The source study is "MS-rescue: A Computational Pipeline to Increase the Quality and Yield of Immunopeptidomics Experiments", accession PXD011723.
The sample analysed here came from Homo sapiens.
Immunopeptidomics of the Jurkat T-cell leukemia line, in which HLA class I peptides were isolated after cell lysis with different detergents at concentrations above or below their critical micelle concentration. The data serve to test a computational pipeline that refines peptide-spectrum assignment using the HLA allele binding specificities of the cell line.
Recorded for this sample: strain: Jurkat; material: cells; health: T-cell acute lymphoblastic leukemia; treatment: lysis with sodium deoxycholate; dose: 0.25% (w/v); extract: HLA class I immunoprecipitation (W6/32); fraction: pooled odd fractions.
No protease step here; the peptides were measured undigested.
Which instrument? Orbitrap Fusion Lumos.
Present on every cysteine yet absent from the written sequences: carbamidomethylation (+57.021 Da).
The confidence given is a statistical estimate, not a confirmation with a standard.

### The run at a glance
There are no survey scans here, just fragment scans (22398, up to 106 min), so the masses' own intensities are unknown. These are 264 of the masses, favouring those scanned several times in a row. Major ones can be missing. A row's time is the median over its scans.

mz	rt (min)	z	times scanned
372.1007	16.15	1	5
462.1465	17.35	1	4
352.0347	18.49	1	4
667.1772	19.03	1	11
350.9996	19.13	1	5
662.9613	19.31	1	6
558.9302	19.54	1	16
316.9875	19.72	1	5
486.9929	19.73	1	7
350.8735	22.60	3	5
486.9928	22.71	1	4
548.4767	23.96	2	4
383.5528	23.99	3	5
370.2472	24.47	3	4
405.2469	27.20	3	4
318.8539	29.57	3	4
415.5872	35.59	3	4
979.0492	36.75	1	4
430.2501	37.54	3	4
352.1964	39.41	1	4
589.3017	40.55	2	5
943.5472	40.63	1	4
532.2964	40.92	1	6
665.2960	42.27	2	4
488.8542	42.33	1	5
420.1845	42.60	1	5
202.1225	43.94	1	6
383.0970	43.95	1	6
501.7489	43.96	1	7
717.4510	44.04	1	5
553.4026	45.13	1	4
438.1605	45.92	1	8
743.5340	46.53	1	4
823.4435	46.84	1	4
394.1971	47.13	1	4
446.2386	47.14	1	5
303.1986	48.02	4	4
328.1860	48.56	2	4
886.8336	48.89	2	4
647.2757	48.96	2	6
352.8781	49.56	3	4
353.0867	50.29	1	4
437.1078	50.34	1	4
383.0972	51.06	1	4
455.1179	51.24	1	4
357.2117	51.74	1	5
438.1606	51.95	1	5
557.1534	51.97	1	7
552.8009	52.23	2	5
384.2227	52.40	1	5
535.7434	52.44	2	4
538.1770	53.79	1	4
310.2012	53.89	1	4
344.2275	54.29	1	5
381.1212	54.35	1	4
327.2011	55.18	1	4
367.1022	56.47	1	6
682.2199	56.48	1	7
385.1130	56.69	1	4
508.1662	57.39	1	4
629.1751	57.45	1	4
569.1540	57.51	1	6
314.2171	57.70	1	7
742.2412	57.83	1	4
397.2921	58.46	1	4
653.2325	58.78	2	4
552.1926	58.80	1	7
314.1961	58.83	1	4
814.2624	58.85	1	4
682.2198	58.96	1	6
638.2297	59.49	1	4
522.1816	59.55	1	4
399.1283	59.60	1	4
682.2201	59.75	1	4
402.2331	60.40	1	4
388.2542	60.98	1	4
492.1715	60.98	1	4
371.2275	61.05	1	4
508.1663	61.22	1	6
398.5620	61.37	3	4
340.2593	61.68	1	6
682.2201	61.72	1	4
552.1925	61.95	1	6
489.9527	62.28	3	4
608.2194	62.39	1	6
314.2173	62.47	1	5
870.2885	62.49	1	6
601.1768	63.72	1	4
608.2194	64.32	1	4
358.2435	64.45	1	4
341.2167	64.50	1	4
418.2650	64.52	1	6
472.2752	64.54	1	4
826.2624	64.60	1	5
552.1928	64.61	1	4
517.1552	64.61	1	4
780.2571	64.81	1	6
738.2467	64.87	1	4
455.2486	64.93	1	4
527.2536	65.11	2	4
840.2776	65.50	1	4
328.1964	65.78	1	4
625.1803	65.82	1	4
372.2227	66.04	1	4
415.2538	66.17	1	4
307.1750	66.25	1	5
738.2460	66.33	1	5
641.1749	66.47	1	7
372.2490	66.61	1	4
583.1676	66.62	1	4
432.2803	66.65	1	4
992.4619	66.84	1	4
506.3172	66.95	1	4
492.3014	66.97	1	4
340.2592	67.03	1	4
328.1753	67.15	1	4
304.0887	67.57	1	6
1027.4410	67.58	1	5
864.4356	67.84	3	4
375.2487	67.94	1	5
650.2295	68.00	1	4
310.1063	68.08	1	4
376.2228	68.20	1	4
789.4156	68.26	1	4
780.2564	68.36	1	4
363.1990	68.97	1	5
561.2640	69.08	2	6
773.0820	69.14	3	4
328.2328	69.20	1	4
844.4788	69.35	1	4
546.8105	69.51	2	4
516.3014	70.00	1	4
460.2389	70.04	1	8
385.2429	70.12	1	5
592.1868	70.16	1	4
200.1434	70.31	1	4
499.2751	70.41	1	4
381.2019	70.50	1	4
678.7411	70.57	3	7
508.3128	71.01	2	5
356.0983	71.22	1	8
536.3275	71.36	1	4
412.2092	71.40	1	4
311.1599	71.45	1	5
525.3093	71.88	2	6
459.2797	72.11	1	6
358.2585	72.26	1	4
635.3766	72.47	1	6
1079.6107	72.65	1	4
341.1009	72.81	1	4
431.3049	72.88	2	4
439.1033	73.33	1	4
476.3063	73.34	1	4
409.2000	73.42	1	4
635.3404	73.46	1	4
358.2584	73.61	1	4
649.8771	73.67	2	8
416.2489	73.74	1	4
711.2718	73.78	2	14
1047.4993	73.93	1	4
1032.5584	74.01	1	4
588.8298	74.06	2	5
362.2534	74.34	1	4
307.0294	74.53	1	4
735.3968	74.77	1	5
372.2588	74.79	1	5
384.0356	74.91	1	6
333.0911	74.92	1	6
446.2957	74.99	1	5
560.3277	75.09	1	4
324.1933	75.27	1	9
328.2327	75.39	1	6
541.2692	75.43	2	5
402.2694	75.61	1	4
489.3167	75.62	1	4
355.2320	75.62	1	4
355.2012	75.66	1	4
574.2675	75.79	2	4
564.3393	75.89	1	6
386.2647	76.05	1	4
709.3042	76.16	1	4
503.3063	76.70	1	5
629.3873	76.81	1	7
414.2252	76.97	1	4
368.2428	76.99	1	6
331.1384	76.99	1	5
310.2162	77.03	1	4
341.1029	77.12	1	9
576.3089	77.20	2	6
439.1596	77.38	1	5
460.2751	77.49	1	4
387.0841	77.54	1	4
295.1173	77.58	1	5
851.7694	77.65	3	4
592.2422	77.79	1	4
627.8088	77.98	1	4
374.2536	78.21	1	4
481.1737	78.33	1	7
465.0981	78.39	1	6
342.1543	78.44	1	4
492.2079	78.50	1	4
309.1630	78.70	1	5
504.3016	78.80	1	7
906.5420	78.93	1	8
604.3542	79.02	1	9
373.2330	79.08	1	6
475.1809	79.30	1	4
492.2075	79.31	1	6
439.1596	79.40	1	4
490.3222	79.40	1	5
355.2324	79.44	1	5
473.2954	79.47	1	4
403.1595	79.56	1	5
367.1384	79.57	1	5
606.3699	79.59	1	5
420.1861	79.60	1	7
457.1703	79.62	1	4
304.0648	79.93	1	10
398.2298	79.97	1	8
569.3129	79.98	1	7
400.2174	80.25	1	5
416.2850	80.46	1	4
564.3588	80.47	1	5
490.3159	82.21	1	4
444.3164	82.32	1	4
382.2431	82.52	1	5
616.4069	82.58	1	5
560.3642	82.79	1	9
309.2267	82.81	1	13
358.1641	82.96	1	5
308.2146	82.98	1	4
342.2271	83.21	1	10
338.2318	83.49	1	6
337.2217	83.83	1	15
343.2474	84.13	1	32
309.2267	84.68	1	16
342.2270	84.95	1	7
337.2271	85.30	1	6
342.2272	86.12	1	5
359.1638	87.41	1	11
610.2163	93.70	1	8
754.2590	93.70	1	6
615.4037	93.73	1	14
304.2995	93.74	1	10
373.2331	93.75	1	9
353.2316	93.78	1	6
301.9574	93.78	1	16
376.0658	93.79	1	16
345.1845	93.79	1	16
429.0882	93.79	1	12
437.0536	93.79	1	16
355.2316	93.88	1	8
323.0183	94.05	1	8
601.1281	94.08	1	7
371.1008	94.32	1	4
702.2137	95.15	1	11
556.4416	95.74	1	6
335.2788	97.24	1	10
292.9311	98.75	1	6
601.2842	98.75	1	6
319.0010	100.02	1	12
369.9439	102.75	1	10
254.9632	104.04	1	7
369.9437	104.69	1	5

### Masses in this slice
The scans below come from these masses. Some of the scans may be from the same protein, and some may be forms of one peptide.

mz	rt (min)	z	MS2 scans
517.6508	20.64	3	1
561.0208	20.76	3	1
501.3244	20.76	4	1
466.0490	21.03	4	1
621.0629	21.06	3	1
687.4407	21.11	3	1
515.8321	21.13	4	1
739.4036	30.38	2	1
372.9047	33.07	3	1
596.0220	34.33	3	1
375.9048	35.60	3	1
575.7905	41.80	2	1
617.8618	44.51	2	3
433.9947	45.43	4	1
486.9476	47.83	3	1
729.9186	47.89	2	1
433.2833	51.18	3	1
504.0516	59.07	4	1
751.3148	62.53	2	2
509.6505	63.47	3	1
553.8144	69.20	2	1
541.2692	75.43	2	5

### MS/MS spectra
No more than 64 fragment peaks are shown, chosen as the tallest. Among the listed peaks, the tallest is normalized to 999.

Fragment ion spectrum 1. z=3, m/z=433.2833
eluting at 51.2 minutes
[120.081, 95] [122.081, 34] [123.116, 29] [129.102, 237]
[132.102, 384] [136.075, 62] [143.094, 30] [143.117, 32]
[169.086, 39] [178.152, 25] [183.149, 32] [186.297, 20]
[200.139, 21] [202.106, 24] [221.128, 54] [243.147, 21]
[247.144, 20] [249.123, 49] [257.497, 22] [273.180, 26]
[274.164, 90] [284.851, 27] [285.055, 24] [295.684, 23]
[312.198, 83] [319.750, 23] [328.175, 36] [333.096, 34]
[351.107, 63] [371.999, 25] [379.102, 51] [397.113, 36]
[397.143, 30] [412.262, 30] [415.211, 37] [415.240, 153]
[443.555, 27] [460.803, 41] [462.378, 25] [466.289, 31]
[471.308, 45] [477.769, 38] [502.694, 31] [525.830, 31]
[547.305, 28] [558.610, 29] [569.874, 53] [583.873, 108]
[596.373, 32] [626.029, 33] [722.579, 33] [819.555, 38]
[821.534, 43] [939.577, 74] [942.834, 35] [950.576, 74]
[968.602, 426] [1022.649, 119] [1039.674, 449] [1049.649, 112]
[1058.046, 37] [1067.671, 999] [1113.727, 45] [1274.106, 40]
What each peak is: nothing assigned
Sequences that fit: unassigned

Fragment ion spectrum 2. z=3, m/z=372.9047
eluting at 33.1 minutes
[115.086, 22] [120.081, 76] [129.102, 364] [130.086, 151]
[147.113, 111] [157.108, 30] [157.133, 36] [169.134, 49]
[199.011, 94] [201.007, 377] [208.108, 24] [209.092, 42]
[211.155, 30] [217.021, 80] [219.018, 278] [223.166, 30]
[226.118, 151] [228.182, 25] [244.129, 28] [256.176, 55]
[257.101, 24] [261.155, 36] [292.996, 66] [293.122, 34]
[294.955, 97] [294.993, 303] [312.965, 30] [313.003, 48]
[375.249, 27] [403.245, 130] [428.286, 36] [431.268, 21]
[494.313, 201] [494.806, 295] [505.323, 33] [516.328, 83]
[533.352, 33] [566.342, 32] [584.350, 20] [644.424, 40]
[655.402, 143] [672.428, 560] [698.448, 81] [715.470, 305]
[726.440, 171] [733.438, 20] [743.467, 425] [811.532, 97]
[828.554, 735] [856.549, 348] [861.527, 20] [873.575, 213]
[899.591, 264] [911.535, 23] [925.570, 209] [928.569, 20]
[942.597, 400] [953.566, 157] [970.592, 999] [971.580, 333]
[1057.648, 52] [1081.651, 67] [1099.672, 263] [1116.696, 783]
What each peak is: 120.081 is b2-NH3²⁺; 129.102 is y1-H2O; 130.086 is y1-NH3; 147.113 is y1; 228.182 is a2; 244.129 is y2-NH3; 256.176 is b2; 261.155 is y2; 375.249 is a3; 403.245 is b3; 431.268 is y7²⁺; 516.328 is b4; 584.350 is y5-NH3; 655.402 is b5-NH3; 672.428 is b5; 715.470 is a6; 726.440 is b6-NH3; 743.467 is b6; 828.554 is a7; 856.549 is b7; 861.527 is y7; 942.597 is a8; 953.566 is b8-NH3; 970.592 is b8; 1116.696 is precursor
Sequences that fit:
1. RVFLRAINK (secure)
Protein: Dedicator of cytokinesis protein 2 (DOCK2, Q92608)

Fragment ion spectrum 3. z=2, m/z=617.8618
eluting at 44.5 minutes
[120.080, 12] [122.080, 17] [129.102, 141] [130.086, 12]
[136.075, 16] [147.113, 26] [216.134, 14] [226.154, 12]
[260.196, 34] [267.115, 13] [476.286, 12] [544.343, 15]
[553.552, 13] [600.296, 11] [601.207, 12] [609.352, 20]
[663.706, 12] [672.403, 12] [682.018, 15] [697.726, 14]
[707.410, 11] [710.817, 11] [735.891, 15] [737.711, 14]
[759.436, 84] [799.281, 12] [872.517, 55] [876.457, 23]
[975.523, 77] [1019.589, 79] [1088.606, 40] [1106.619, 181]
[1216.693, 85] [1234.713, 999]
What each peak is: 120.080 is imm. F; 129.102 is y1-H2O; 130.086 is y1-NH3; 147.113 is y1; 216.134 is b2; 260.196 is y2; 476.286 is b4; 544.343 is y5; 609.352 is precursor-NH3²⁺; 672.403 is y6; 759.436 is y7; 872.517 is y8; 876.457 is b8; 975.523 is b9; 1019.589 is y9; 1088.606 is b10; 1106.619 is y10; 1234.713 is precursor
Sequences that fit:
1. KSFLSQGQVLK (secure)
Protein: ATP synthase peripheral stalk subunit OSCP, mitochondrial (ATP5PO, P48047)

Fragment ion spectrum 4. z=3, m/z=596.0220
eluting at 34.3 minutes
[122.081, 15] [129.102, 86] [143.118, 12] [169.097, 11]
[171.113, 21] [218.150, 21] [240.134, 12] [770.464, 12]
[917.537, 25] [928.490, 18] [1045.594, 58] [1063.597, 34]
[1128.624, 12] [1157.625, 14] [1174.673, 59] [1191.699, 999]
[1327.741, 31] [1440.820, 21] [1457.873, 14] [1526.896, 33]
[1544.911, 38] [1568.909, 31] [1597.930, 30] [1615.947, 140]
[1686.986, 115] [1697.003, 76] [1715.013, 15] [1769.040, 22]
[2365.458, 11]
What each peak is: 143.118 is a2; 171.113 is b2; 218.150 is y2; 1327.741 is b14; 1440.820 is b15; 1457.873 is y14; 1526.896 is y15-H2O; 1544.911 is y15; 1568.909 is b16; 1597.930 is y16-H2O; 1615.947 is y16; 1686.986 is y17; 1697.003 is b17
Sequences that fit:
1. VAASKERSGVSLAALKKA (probable)
Protein: Histone H1.3 (H1-3, P16402) (or a close relative)

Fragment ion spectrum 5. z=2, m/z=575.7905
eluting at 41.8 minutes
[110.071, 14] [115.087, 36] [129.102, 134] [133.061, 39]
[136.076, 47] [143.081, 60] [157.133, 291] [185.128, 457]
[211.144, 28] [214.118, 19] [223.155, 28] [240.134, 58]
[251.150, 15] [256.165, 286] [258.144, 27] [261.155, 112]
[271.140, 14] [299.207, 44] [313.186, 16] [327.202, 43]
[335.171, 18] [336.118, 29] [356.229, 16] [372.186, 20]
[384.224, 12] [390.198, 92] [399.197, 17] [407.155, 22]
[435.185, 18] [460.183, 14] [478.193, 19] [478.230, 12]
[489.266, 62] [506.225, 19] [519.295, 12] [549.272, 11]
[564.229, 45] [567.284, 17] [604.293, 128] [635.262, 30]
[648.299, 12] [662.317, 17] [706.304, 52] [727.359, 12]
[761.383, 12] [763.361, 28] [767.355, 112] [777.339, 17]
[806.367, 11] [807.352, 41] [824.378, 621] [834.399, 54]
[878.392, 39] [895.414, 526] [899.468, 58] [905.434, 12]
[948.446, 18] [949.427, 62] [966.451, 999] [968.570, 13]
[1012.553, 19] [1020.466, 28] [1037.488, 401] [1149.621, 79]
What each peak is: 115.087 is AA-CO internal; 133.061 is y1; 136.076 is imm. Y; 143.081 is AA internal; 157.133 is a2; 185.128 is b2; 214.118 is AAA internal; 240.134 is EK-H2O internal; 256.165 is b3; 258.144 is EK internal; 261.155 is y2; 271.140 is AAAG internal; 299.207 is a4; 327.202 is b4; 336.118 is GYD internal; 356.229 is a5; 372.186 is y3-H2O; 384.224 is b5; 390.198 is y3; 407.155 is AGYD internal; 435.185 is GYDV internal; 489.266 is y4; 604.293 is y5; 662.317 is b7; 761.383 is b8; 767.355 is y6; 806.367 is y7-H2O; 807.352 is y7-NH3; 824.378 is y7; 878.392 is y8-NH3; 895.414 is y8; 948.446 is y9-H2O; 949.427 is y9-NH3; 966.451 is y9; 1020.466 is y10-NH3; 1037.488 is y10
Sequences that fit:
1. LAAAGYDVEKN (secure)
Protein: Histone H1.3 (H1-3, P16402) (or a close relative)

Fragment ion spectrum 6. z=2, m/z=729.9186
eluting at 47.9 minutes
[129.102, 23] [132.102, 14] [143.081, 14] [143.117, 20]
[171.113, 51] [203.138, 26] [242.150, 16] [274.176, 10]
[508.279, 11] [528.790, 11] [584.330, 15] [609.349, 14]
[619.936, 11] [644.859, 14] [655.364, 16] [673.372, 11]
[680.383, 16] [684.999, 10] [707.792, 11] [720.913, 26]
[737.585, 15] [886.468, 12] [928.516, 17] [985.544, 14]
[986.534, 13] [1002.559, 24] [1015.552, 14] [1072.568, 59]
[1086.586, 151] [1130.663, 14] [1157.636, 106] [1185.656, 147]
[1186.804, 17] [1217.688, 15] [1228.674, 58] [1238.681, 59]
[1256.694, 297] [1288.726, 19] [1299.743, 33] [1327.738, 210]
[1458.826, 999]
Against scan 4, the neutral mass is about 327.22 Da lighter. The peaks in common include that scan's b2 and b14. Shifted by that mass: that scan's y14 to 1130.663 (y11 here), y15 to 1217.688 (y12 here), y16 to 1288.726 (y13 here).
What each peak is: 132.102 is y1; 143.081 is AA internal; 143.117 is a2; 171.113 is b2; 203.138 is y2; 242.150 is b3; 274.176 is y3; 584.330 is b12-H2O²⁺; 609.349 is y12²⁺; 644.859 is y13²⁺; 655.364 is b14-H2O²⁺; 680.383 is y14²⁺; 720.913 is precursor-H2O²⁺; 886.468 is b9; 985.544 is b10; 1002.559 is y10; 1072.568 is b11; 1130.663 is y11; 1185.656 is b12; 1217.688 is y12; 1238.681 is b13-H2O; 1256.694 is b13; 1288.726 is y13; 1299.743 is a14; 1327.738 is b14; 1458.826 is precursor
Sequences that fit:
1. VAASKERSGVSLAAL (secure)
Protein: Histone H1.3 (H1-3, P16402) (or a close relative)

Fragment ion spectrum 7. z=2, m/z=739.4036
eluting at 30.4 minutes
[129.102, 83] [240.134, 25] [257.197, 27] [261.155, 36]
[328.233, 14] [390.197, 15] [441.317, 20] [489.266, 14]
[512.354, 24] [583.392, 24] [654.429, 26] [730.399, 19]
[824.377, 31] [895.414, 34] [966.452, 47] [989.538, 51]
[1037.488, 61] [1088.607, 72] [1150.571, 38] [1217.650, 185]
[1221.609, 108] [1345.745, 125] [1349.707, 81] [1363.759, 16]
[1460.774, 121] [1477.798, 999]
Compared with scan 5, the neutral mass is about 327.23 Da heavier. Shared peaks include scan 5's y2, y3, y4, y7, y8, y9 and y10. Shifted by that mass: scan 5's b2 to 512.354 (b5 here), b3 to 583.392 (b6 here), b4 to 654.429 (b7 here), b7 to 989.538 (b10 here), b8 to 1088.607 (b11 here).
What each peak is: 257.197 is b2; 261.155 is y2; 328.233 is b3; 390.197 is y3; 441.317 is b4; 489.266 is y4; 512.354 is b5; 583.392 is b6; 654.429 is b7; 730.399 is precursor-H2O²⁺; 824.377 is y7; 895.414 is y8; 966.452 is y9; 989.538 is b10; 1037.488 is y10; 1088.607 is b11; 1150.571 is y11; 1217.650 is b12; 1221.609 is y12; 1345.745 is b13; 1349.707 is y13; 1477.798 is precursor
Sequences that fit:
1. KKALAAAGYDVEKN (secure)
Protein: Histone H1.3 (H1-3, P16402) (or a close relative)

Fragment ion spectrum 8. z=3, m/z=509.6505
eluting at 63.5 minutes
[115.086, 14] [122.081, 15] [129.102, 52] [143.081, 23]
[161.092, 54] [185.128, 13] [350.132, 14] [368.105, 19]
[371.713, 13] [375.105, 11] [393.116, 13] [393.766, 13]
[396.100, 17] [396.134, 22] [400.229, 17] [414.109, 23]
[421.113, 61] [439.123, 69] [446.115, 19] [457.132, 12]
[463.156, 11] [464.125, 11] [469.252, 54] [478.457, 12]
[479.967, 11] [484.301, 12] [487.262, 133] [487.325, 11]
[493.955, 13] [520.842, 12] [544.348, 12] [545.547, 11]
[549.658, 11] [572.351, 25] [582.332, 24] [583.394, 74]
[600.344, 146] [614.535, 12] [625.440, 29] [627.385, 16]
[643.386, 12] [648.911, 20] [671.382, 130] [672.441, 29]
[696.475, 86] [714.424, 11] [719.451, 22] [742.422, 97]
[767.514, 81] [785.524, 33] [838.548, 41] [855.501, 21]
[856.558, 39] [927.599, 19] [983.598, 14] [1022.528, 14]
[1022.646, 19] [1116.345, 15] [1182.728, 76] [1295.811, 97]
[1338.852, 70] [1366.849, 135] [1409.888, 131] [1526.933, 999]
What each peak is: 143.081 is y2-H2O; 161.092 is y2; 371.713 is b8²⁺; 400.229 is b4; 469.252 is b5-H2O; 487.262 is b5; 520.842 is y11²⁺; 544.348 is y6; 572.351 is a6; 582.332 is b6-H2O; 600.344 is b6; 643.386 is a7; 671.382 is b7; 672.441 is y7; 714.424 is a8; 719.451 is b15²⁺; 742.422 is b8; 785.524 is y8; 855.501 is b9; 856.558 is y9; 927.599 is y10; 983.598 is b10; 1182.728 is b12; 1295.811 is b13; 1338.852 is a14; 1366.849 is b14; 1526.933 is precursor
Sequences that fit:
1. RSGVSLAALKKALAAA (secure)
Protein: Histone H1.3 (H1-3, P16402) (or a close relative)

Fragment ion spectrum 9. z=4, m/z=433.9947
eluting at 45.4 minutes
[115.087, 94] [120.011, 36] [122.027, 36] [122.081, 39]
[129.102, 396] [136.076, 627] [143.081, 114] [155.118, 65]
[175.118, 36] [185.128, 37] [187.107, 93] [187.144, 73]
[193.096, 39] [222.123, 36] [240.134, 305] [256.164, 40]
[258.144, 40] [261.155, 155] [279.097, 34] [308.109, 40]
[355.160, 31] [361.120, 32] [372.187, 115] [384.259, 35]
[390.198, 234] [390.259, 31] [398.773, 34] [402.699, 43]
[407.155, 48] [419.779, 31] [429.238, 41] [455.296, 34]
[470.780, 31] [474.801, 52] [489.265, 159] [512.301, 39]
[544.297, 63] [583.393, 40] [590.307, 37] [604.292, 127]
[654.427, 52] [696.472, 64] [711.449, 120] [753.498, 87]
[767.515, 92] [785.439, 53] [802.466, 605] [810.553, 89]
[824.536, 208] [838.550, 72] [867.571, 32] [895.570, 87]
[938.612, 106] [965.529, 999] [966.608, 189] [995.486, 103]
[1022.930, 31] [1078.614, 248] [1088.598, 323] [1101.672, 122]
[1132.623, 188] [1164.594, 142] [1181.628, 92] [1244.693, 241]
Relative to scan 7, this peptide measures about 255.16 Da heavier. The peaks in common include scan 7's y2, y3 and y4. Shifted by that mass: scan 7's b3 to 583.393 (b6 here), b4 to 696.472 (b7 here), b5 to 767.515 (b8 here), b6 to 838.550 (b9 here), b10 to 1244.693 (b13 here).
What each peak is: 115.087 is a2; 136.076 is imm. Y; 143.081 is b2; 256.164 is b3; 261.155 is y2; 372.187 is y3-H2O; 384.259 is b4; 390.198 is y3; 407.155 is AGYD internal; 419.779 is b9²⁺; 455.296 is b10²⁺; 474.801 is b11-H2O²⁺; 489.265 is y4; 583.393 is b6; 604.292 is y5; 696.472 is b7; 767.515 is b8; 810.553 is a9; 838.550 is b9; 938.612 is a11; 966.608 is b11; 1244.693 is b13
Sequences that fit:
1. AALKKALAAAGYDVEKN (secure)
Protein: Histone H1.3 (H1-3, P16402) (or a close relative)

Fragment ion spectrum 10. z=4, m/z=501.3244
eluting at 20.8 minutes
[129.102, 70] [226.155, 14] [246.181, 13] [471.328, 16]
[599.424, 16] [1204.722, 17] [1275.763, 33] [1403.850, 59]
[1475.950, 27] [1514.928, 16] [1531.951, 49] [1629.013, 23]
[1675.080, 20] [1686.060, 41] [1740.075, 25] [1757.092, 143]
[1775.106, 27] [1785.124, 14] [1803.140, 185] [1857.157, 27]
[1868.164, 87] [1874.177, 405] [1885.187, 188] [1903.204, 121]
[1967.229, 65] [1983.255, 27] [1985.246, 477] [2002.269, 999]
What each peak is: 226.155 is KP internal; 246.181 is y2; 471.328 is y4; 599.424 is y5; 1204.722 is b13; 1275.763 is b14; 1403.850 is b15; 1475.950 is y14; 1514.928 is b16-NH3; 1531.951 is b16; 1629.013 is b17; 1675.080 is y16; 1740.075 is b18-NH3; 1757.092 is b18; 1803.140 is y18; 1857.157 is y19-NH3; 1868.164 is b19-NH3; 1874.177 is y19; 1885.187 is b19; 2002.269 is precursor
Sequences that fit:
1. KAGAAKPRKPAGAAKKPKKV (secure)
Protein: Histone H1.3 (H1-3, P16402)

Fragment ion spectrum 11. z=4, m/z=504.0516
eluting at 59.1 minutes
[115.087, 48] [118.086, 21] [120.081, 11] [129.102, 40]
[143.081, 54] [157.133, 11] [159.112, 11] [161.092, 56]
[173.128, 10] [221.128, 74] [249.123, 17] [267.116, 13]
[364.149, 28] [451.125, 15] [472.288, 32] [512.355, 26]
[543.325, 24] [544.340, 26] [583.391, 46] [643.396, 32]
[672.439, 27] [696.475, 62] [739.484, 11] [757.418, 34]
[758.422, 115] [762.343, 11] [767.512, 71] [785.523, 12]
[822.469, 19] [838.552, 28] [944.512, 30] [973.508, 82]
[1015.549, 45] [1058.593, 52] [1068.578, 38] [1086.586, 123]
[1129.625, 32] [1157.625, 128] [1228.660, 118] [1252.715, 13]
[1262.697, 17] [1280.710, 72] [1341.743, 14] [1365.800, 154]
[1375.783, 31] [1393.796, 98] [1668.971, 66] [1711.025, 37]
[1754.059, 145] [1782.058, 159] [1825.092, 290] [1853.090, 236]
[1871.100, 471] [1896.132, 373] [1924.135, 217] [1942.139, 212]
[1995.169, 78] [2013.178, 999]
Against scan 8, the neutral mass is about 486.25 Da heavier. Shared peaks include scan 8's y2, y6, y7 and y8. Shifted by that mass: scan 8's b5 to 973.508 (b10 here), b6 to 1086.586 (b11 here), b7 to 1157.625 (b12 here), b8 to 1228.660 (b13 here), b9 to 1341.743 (b14 here).
What each peak is: 115.087 is a2; 143.081 is b2; 161.092 is y2; 544.340 is y6; 672.439 is y7; 785.523 is y8; 973.508 is b10; 1058.593 is a11; 1068.578 is b11-H2O; 1086.586 is b11; 1129.625 is a12; 1157.625 is b12; 1228.660 is b13; 1341.743 is b14; 1668.971 is b17; 1754.059 is a18; 1782.058 is b18; 1825.092 is a19; 1853.090 is b19; 1871.100 is y19; 1896.132 is a20; 1924.135 is b20; 1942.139 is y20; 2013.178 is precursor
Sequences that fit:
1. AASKERSGVSLAALKKALAAA (secure)
Protein: Histone H1.3 (H1-3, P16402) (or a close relative)
Looks chimeric with: TFDVAPSRL/2 at m/z 503.27, with 249.123 is b2; 364.149 is b3; 472.288 is y4; 543.325 is y5; 757.418 is y7

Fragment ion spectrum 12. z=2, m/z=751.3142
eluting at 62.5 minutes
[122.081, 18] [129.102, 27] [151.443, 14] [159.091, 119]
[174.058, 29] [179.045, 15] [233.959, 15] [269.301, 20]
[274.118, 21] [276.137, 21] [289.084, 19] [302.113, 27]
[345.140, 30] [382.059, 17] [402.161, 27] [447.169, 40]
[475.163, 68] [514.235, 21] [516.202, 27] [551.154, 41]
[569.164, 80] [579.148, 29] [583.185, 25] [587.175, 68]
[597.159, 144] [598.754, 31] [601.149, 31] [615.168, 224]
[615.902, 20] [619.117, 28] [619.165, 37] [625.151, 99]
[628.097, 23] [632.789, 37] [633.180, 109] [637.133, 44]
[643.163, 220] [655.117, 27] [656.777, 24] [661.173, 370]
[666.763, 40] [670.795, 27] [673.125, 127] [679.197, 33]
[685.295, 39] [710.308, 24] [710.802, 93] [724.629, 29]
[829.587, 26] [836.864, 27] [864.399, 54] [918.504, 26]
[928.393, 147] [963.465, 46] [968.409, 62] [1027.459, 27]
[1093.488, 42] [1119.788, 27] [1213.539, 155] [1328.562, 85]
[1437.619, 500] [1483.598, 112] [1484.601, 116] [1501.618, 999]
What each peak is: 159.091 is imm. W; 174.058 is b1; 289.084 is b2; 345.140 is y3; 402.161 is y4; 447.169 is a3; 475.163 is b3; 514.235 is y9²⁺; 516.202 is y5; 598.754 is y10-NH3²⁺; 864.399 is y8-CH4SO; 928.393 is y8; 963.465 is y9-CH4SO; 968.409 is b7-H2O; 1027.459 is y9; 1093.488 is b9-CH4SO; 1213.539 is y10; 1328.562 is y11; 1501.618 is precursor
Sequences that fit:
1. (ac)-MDWVM(ox)KHNGPND (secure)
Protein: Heterogeneous nuclear ribonucleoprotein H3 (HNRNPH3, P31942)

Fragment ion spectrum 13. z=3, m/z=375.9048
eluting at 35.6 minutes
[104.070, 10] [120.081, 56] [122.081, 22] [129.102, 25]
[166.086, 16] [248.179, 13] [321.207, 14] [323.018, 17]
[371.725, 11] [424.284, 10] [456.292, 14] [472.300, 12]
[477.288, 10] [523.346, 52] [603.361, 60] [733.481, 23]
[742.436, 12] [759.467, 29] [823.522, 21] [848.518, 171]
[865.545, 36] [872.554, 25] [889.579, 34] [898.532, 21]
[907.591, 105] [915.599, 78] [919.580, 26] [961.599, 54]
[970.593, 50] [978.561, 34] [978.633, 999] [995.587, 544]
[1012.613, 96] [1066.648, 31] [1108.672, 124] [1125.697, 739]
What each peak is: 120.081 is imm. F; 166.086 is y1; 371.725 is y6-NH3²⁺; 472.300 is b8-NH3²⁺; 523.346 is b4; 603.361 is y5; 733.481 is b6; 742.436 is y6-NH3; 759.467 is y6; 872.554 is b7-NH3; 889.579 is b7; 898.532 is y7-NH3; 995.587 is y8-NH3; 1012.613 is y8; 1125.697 is precursor
Sequences that fit:
1. LPRRPLRAF (secure)
Protein: TRAF-type zinc finger domain-containing protein 1 (TRAFD1, O14545)

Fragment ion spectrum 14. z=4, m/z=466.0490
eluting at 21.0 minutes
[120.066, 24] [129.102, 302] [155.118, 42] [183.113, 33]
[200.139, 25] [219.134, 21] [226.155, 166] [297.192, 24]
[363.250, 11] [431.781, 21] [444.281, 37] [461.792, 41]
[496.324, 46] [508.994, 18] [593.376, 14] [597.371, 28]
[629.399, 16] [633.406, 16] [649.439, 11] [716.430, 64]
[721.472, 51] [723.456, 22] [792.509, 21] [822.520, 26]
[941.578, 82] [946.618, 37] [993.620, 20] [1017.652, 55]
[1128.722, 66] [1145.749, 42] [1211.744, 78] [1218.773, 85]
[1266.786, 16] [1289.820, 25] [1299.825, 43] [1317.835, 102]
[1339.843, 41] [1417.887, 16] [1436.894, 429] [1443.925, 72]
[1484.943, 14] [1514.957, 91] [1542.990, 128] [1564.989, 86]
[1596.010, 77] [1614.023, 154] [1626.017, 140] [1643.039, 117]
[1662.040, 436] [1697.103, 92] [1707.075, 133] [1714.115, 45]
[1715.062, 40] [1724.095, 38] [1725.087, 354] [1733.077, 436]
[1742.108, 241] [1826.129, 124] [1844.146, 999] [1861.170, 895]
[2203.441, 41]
What each peak is: 120.066 is y1; 183.113 is b2-NH3; 200.139 is b2; 219.134 is y2; 226.155 is PK internal; 297.192 is b3; 444.281 is y4; 461.792 is precursor-NH3⁴⁺; 496.324 is PKAAK internal; 593.376 is PKPKAA internal; 597.371 is y12-H2O²⁺; 629.399 is y6; 633.406 is b6-NH3; 716.430 is y7; 721.472 is b7; 792.509 is b8; 822.520 is y16-H2O²⁺; 941.578 is y9; 1017.652 is b10; 1128.722 is b11-NH3; 1145.749 is b11; 1211.744 is y12; 1339.843 is y13; 1417.887 is b14; 1436.894 is y14; 1514.957 is b15; 1564.989 is y15; 1626.017 is b16-NH3; 1643.039 is b16; 1662.040 is y16; 1714.115 is a17; 1715.062 is y17-H2O; 1724.095 is b17-H2O; 1725.087 is b17-NH3; 1733.077 is y17; 1742.108 is b17; 1861.170 is precursor
Sequences that fit:
1. KAPKPKAAKPKSGKPKVT (secure)
Protein: Histone H1.3 (H1-3, P16402)

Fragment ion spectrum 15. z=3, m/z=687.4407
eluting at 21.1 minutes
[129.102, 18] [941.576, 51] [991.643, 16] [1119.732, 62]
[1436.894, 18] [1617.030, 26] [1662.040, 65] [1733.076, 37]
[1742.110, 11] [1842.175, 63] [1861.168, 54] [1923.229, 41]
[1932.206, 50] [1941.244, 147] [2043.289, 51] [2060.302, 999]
Against scan 14, this peptide measures about 199.13 Da heavier. Shared peaks include that scan's y9, y14, y16 and y17. Shifted by that mass: scan 14's b8 to 991.643 (b10 here), b14 to 1617.030 (b16 here), b16 to 1842.175 (b18 here), b17 to 1941.244 (b19 here).
What each peak is: 941.576 is y9; 991.643 is b10; 1119.732 is b11; 1436.894 is y14; 1617.030 is b16; 1662.040 is y16; 1733.076 is y17; 1842.175 is b18; 1861.168 is y18; 1923.229 is b19-H2O; 1932.206 is y19; 1941.244 is b19; 2060.302 is precursor
Sequences that fit:
1. KAKAPKPKAAKPKSGKPKVT (secure)
Protein: Histone H1.3 (H1-3, P16402)

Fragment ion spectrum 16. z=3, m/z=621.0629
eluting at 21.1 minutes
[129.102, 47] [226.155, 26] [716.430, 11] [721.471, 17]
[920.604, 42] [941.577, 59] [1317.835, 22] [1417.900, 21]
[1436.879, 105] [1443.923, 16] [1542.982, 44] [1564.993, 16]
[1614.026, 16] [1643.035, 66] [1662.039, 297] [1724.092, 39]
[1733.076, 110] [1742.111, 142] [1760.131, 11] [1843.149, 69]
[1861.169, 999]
Same neutral mass as scan 14, in a different charge state and at about the same time. The peaks in common include scan 14's b16, b17, y7, y9, y14, y15, y16 and y17.
What each peak is: 226.155 is PK internal; 716.430 is y7; 721.471 is b7; 920.604 is b9; 941.577 is y9; 1417.900 is b14; 1436.879 is y14; 1564.993 is y15; 1643.035 is b16; 1662.039 is y16; 1724.092 is b17-H2O; 1733.076 is y17; 1742.111 is b17; 1861.169 is precursor
Sequences that fit:
1. KAPKPKAAKPKSGKPKVT (secure)
Protein: Histone H1.3 (H1-3, P16402)

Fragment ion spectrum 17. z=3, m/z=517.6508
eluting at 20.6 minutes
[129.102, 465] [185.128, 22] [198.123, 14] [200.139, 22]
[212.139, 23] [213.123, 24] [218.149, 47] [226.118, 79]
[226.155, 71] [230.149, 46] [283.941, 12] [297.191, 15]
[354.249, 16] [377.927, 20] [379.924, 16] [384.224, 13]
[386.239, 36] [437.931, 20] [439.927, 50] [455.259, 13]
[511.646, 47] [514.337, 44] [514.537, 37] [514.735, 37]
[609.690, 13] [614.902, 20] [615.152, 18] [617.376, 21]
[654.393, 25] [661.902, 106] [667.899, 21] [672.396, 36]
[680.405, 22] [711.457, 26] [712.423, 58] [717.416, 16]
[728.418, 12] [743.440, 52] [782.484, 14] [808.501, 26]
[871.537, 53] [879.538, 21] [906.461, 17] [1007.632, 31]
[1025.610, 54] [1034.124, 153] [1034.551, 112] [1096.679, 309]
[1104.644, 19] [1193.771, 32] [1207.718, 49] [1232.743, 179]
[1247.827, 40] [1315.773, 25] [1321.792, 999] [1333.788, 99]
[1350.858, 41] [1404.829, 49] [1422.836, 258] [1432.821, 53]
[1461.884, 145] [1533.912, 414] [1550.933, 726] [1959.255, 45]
What each peak is: 198.123 is PQ-CO internal; 200.139 is y2-H2O; 212.139 is b2-H2O; 213.123 is b2-NH3; 218.149 is y2; 226.118 is PQ internal; 226.155 is PK internal; 230.149 is b2; 297.191 is PAK internal; 354.249 is PKK internal; 384.224 is AKSP internal; 386.239 is y4; 455.259 is b4; 511.646 is precursor-H2O³⁺; 654.393 is y7-H2O; 672.396 is y7; 680.405 is b6; 743.440 is y8; 808.501 is b7; 871.537 is y9; 879.538 is b8; 1096.679 is y11; 1207.718 is y12-NH3; 1315.773 is b13-H2O; 1321.792 is y13; 1333.788 is b13; 1404.829 is y14-H2O; 1422.836 is y14; 1461.884 is b14; 1550.933 is precursor
Sequences that fit:
1. KTPQPKKAAKSPAKA (secure)
Protein: Histone H1.3 (H1-3, P16402)

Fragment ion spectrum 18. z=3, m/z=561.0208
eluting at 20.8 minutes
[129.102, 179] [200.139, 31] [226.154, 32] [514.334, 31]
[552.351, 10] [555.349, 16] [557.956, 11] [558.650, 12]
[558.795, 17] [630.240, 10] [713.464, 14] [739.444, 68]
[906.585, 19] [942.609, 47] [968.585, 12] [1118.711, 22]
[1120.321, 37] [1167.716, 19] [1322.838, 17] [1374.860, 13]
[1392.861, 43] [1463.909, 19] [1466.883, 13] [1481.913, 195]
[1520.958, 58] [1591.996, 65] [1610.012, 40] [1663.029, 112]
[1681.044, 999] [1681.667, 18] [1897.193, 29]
What each peak is: 200.139 is b2; 514.334 is y5; 555.349 is precursor-NH3³⁺; 713.464 is b7; 739.444 is y7; 942.609 is b9; 968.585 is y9; 1167.716 is b11; 1374.860 is b13-H2O; 1392.861 is b13; 1463.909 is y14-H2O; 1481.913 is y14; 1520.958 is b14; 1591.996 is b15; 1610.012 is y15; 1681.044 is precursor
Sequences that fit:
1. AKSAKKVKTPQPKKAA (secure)
Protein: Histone H1.3 (H1-3, P16402)

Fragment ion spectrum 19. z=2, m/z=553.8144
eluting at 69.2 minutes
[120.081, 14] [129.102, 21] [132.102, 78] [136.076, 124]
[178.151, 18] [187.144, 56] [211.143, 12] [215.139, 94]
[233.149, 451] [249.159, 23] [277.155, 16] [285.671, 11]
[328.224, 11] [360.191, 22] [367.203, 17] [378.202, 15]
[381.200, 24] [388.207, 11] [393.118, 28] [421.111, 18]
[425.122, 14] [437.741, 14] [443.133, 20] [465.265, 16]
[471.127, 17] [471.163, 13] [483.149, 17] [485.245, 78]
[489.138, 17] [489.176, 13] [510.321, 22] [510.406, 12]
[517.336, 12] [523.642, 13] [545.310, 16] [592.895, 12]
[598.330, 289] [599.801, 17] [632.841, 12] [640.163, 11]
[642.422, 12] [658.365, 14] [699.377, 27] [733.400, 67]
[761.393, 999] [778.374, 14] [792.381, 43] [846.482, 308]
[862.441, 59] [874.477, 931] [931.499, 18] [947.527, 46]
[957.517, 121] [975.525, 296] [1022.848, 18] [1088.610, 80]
What each peak is: 132.102 is y1; 136.076 is imm. Y; 215.139 is y2-H2O; 233.149 is y2; 249.159 is IY-CO internal; 277.155 is IY internal; 328.224 is y3-H2O; 360.191 is YIT-H2O internal; 378.202 is YIT internal; 381.200 is b6²⁺; 437.741 is b7²⁺; 485.245 is b4; 598.330 is b5; 733.400 is a6; 761.393 is b6; 846.482 is a7; 874.477 is b7; 947.527 is a8; 957.517 is b8-H2O; 975.525 is b8
Sequences that fit:
1. VRNDIYITL (secure)
Protein: Dedicator of cytokinesis protein 2 (DOCK2, Q92608)

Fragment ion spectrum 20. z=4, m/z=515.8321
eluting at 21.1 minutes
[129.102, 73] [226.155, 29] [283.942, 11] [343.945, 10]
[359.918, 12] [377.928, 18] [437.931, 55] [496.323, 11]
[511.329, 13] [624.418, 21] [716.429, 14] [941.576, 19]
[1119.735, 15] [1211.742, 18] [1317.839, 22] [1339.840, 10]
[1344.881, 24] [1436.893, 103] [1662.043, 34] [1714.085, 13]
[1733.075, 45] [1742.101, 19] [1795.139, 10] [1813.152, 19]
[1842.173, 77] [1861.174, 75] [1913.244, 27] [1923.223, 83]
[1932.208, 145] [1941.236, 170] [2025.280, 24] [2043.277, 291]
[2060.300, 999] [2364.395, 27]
Same neutral mass as scan 15, in a different charge state and at about the same time. Recurring here: scan 15's b18, b19, y9, y14, y16, y17, y18 and y19.
What each peak is: 496.323 is b5; 511.329 is precursor-H2O⁴⁺; 624.418 is b6; 716.429 is y7; 941.576 is y9; 1119.735 is b11; 1211.742 is y12; 1339.840 is y13; 1344.881 is b13; 1436.893 is y14; 1662.043 is y16; 1714.085 is b17; 1733.075 is y17; 1842.173 is b18; 1861.174 is y18; 1913.244 is a19; 1923.223 is b19-H2O; 1932.208 is y19; 1941.236 is b19; 2060.300 is precursor
Sequences that fit:
1. KAKAPKPKAAKPKSGKPKVT (secure)
Protein: Histone H1.3 (H1-3, P16402)

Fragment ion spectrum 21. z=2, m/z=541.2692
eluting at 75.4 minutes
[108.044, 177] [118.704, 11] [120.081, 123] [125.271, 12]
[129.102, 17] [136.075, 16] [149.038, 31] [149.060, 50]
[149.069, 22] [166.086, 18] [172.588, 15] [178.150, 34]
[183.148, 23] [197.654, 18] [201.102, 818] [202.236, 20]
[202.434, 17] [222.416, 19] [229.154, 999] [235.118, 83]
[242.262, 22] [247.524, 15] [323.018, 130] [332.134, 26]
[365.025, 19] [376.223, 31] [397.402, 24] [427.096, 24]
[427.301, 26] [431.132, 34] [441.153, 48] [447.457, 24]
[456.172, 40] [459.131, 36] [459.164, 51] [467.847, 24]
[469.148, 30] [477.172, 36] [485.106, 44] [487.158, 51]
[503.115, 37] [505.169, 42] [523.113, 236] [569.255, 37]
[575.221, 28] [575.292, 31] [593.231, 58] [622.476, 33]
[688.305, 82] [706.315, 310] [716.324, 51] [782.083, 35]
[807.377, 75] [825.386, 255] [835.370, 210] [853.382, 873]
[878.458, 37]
What each peak is: 120.081 is imm. F; 229.154 is y2; 235.118 is b2; 332.134 is b3-H2O; 376.223 is y3; 456.172 is PDQD internal; 569.255 is PDQDL internal; 575.221 is b5-H2O; 593.231 is b5; 688.305 is b6-H2O; 706.315 is b6; 716.324 is PDQDLF internal; 825.386 is a7; 835.370 is b7-H2O; 853.382 is b7
Sequences that fit:
1. HPDQDLFPL (probable)
Protein: Oxysterol-binding protein-related protein 5 (OSBPL5, Q9H0X9)

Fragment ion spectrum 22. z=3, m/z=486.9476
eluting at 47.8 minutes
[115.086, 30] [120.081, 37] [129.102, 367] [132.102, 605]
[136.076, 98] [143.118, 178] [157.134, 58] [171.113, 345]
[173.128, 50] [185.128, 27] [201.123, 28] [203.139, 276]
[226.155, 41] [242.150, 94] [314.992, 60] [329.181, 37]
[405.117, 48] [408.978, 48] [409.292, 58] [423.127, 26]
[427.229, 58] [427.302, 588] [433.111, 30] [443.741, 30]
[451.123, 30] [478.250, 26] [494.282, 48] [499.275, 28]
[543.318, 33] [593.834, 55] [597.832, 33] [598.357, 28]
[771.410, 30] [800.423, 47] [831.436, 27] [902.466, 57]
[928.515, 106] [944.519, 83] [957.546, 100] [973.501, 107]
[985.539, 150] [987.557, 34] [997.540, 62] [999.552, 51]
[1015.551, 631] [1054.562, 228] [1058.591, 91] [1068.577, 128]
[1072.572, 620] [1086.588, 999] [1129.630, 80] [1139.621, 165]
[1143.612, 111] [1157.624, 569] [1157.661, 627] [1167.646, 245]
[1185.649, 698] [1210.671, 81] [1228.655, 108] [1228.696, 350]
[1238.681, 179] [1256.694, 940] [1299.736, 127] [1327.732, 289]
The same neutral mass as scan 6, in a different charge state and at about the same time. Recurring here: scan 6's b3, b10, b11, b12, b13, b14, y1 and y2.
What each peak is: 132.102 is y1; 143.118 is a2; 171.113 is b2; 173.128 is SL-CO internal; 185.128 is y2-H2O; 201.123 is SL internal; 203.139 is y2; 242.150 is b3; 329.181 is b4; 443.741 is b9²⁺; 957.546 is a10; 985.539 is b10; 1054.562 is b11-H2O; 1072.572 is b11; 1157.661 is a12; 1167.646 is b12-H2O; 1185.649 is b12; 1228.696 is a13; 1238.681 is b13-H2O; 1256.694 is b13; 1299.736 is a14; 1327.732 is b14
Sequences that fit:
1. VAASKERSGVSLAAL (secure)
Protein: Histone H1.3 (H1-3, P16402) (or a close relative)

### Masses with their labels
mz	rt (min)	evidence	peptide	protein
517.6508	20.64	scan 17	KTPQPKKAAKSPAKA	H1-3
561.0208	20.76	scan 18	AKSAKKVKTPQPKKAA	H1-3
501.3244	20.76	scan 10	KAGAAKPRKPAGAAKKPKKV	H1-3
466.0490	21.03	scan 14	KAPKPKAAKPKSGKPKVT	H1-3
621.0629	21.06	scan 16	KAPKPKAAKPKSGKPKVT	H1-3
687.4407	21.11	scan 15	KAKAPKPKAAKPKSGKPKVT	H1-3
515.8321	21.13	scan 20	KAKAPKPKAAKPKSGKPKVT	H1-3
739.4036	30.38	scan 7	KKALAAAGYDVEKN	H1-3 (or a close relative)
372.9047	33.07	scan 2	RVFLRAINK	DOCK2
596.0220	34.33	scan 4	VAASKERSGVSLAALKKA	H1-3 (or a close relative)
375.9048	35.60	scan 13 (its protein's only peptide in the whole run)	LPRRPLRAF	TRAFD1 (rests on one peptide)
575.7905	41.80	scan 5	LAAAGYDVEKN	H1-3 (or a close relative)
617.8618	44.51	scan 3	KSFLSQGQVLK	ATP5PO
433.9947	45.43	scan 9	AALKKALAAAGYDVEKN	H1-3 (or a close relative)
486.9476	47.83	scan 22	VAASKERSGVSLAAL	H1-3 (or a close relative)
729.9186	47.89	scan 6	VAASKERSGVSLAAL	H1-3 (or a close relative)
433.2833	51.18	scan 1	unlabelled	-
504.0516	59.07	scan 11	AASKERSGVSLAALKKALAAA	H1-3 (or a close relative)
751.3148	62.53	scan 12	(ac)-MDWVM(ox)KHNGPND	HNRNPH3
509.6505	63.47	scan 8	RSGVSLAALKKALAAA	H1-3 (or a close relative)
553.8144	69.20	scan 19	VRNDIYITL	DOCK2
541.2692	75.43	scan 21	HPDQDLFPL	OSBPL5

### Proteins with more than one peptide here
- Scans 2 and 19: 2 peptides of Dedicator of cytokinesis protein 2 (DOCK2, Q92608). These scans cover residues 422-430 and 998-1006 of its 1830 residues.
- Scans 4, 5, 6, 7, 8, 9, 10, 11, 14, 15, 16, 17, 18, 20 and 22: 12 peptides of Histone H1.3 (H1-3, P16402). These scans cover residues 49-77, 123-142 and 172-211 of its 221 residues. 7 of the peptides could also come from a close relative.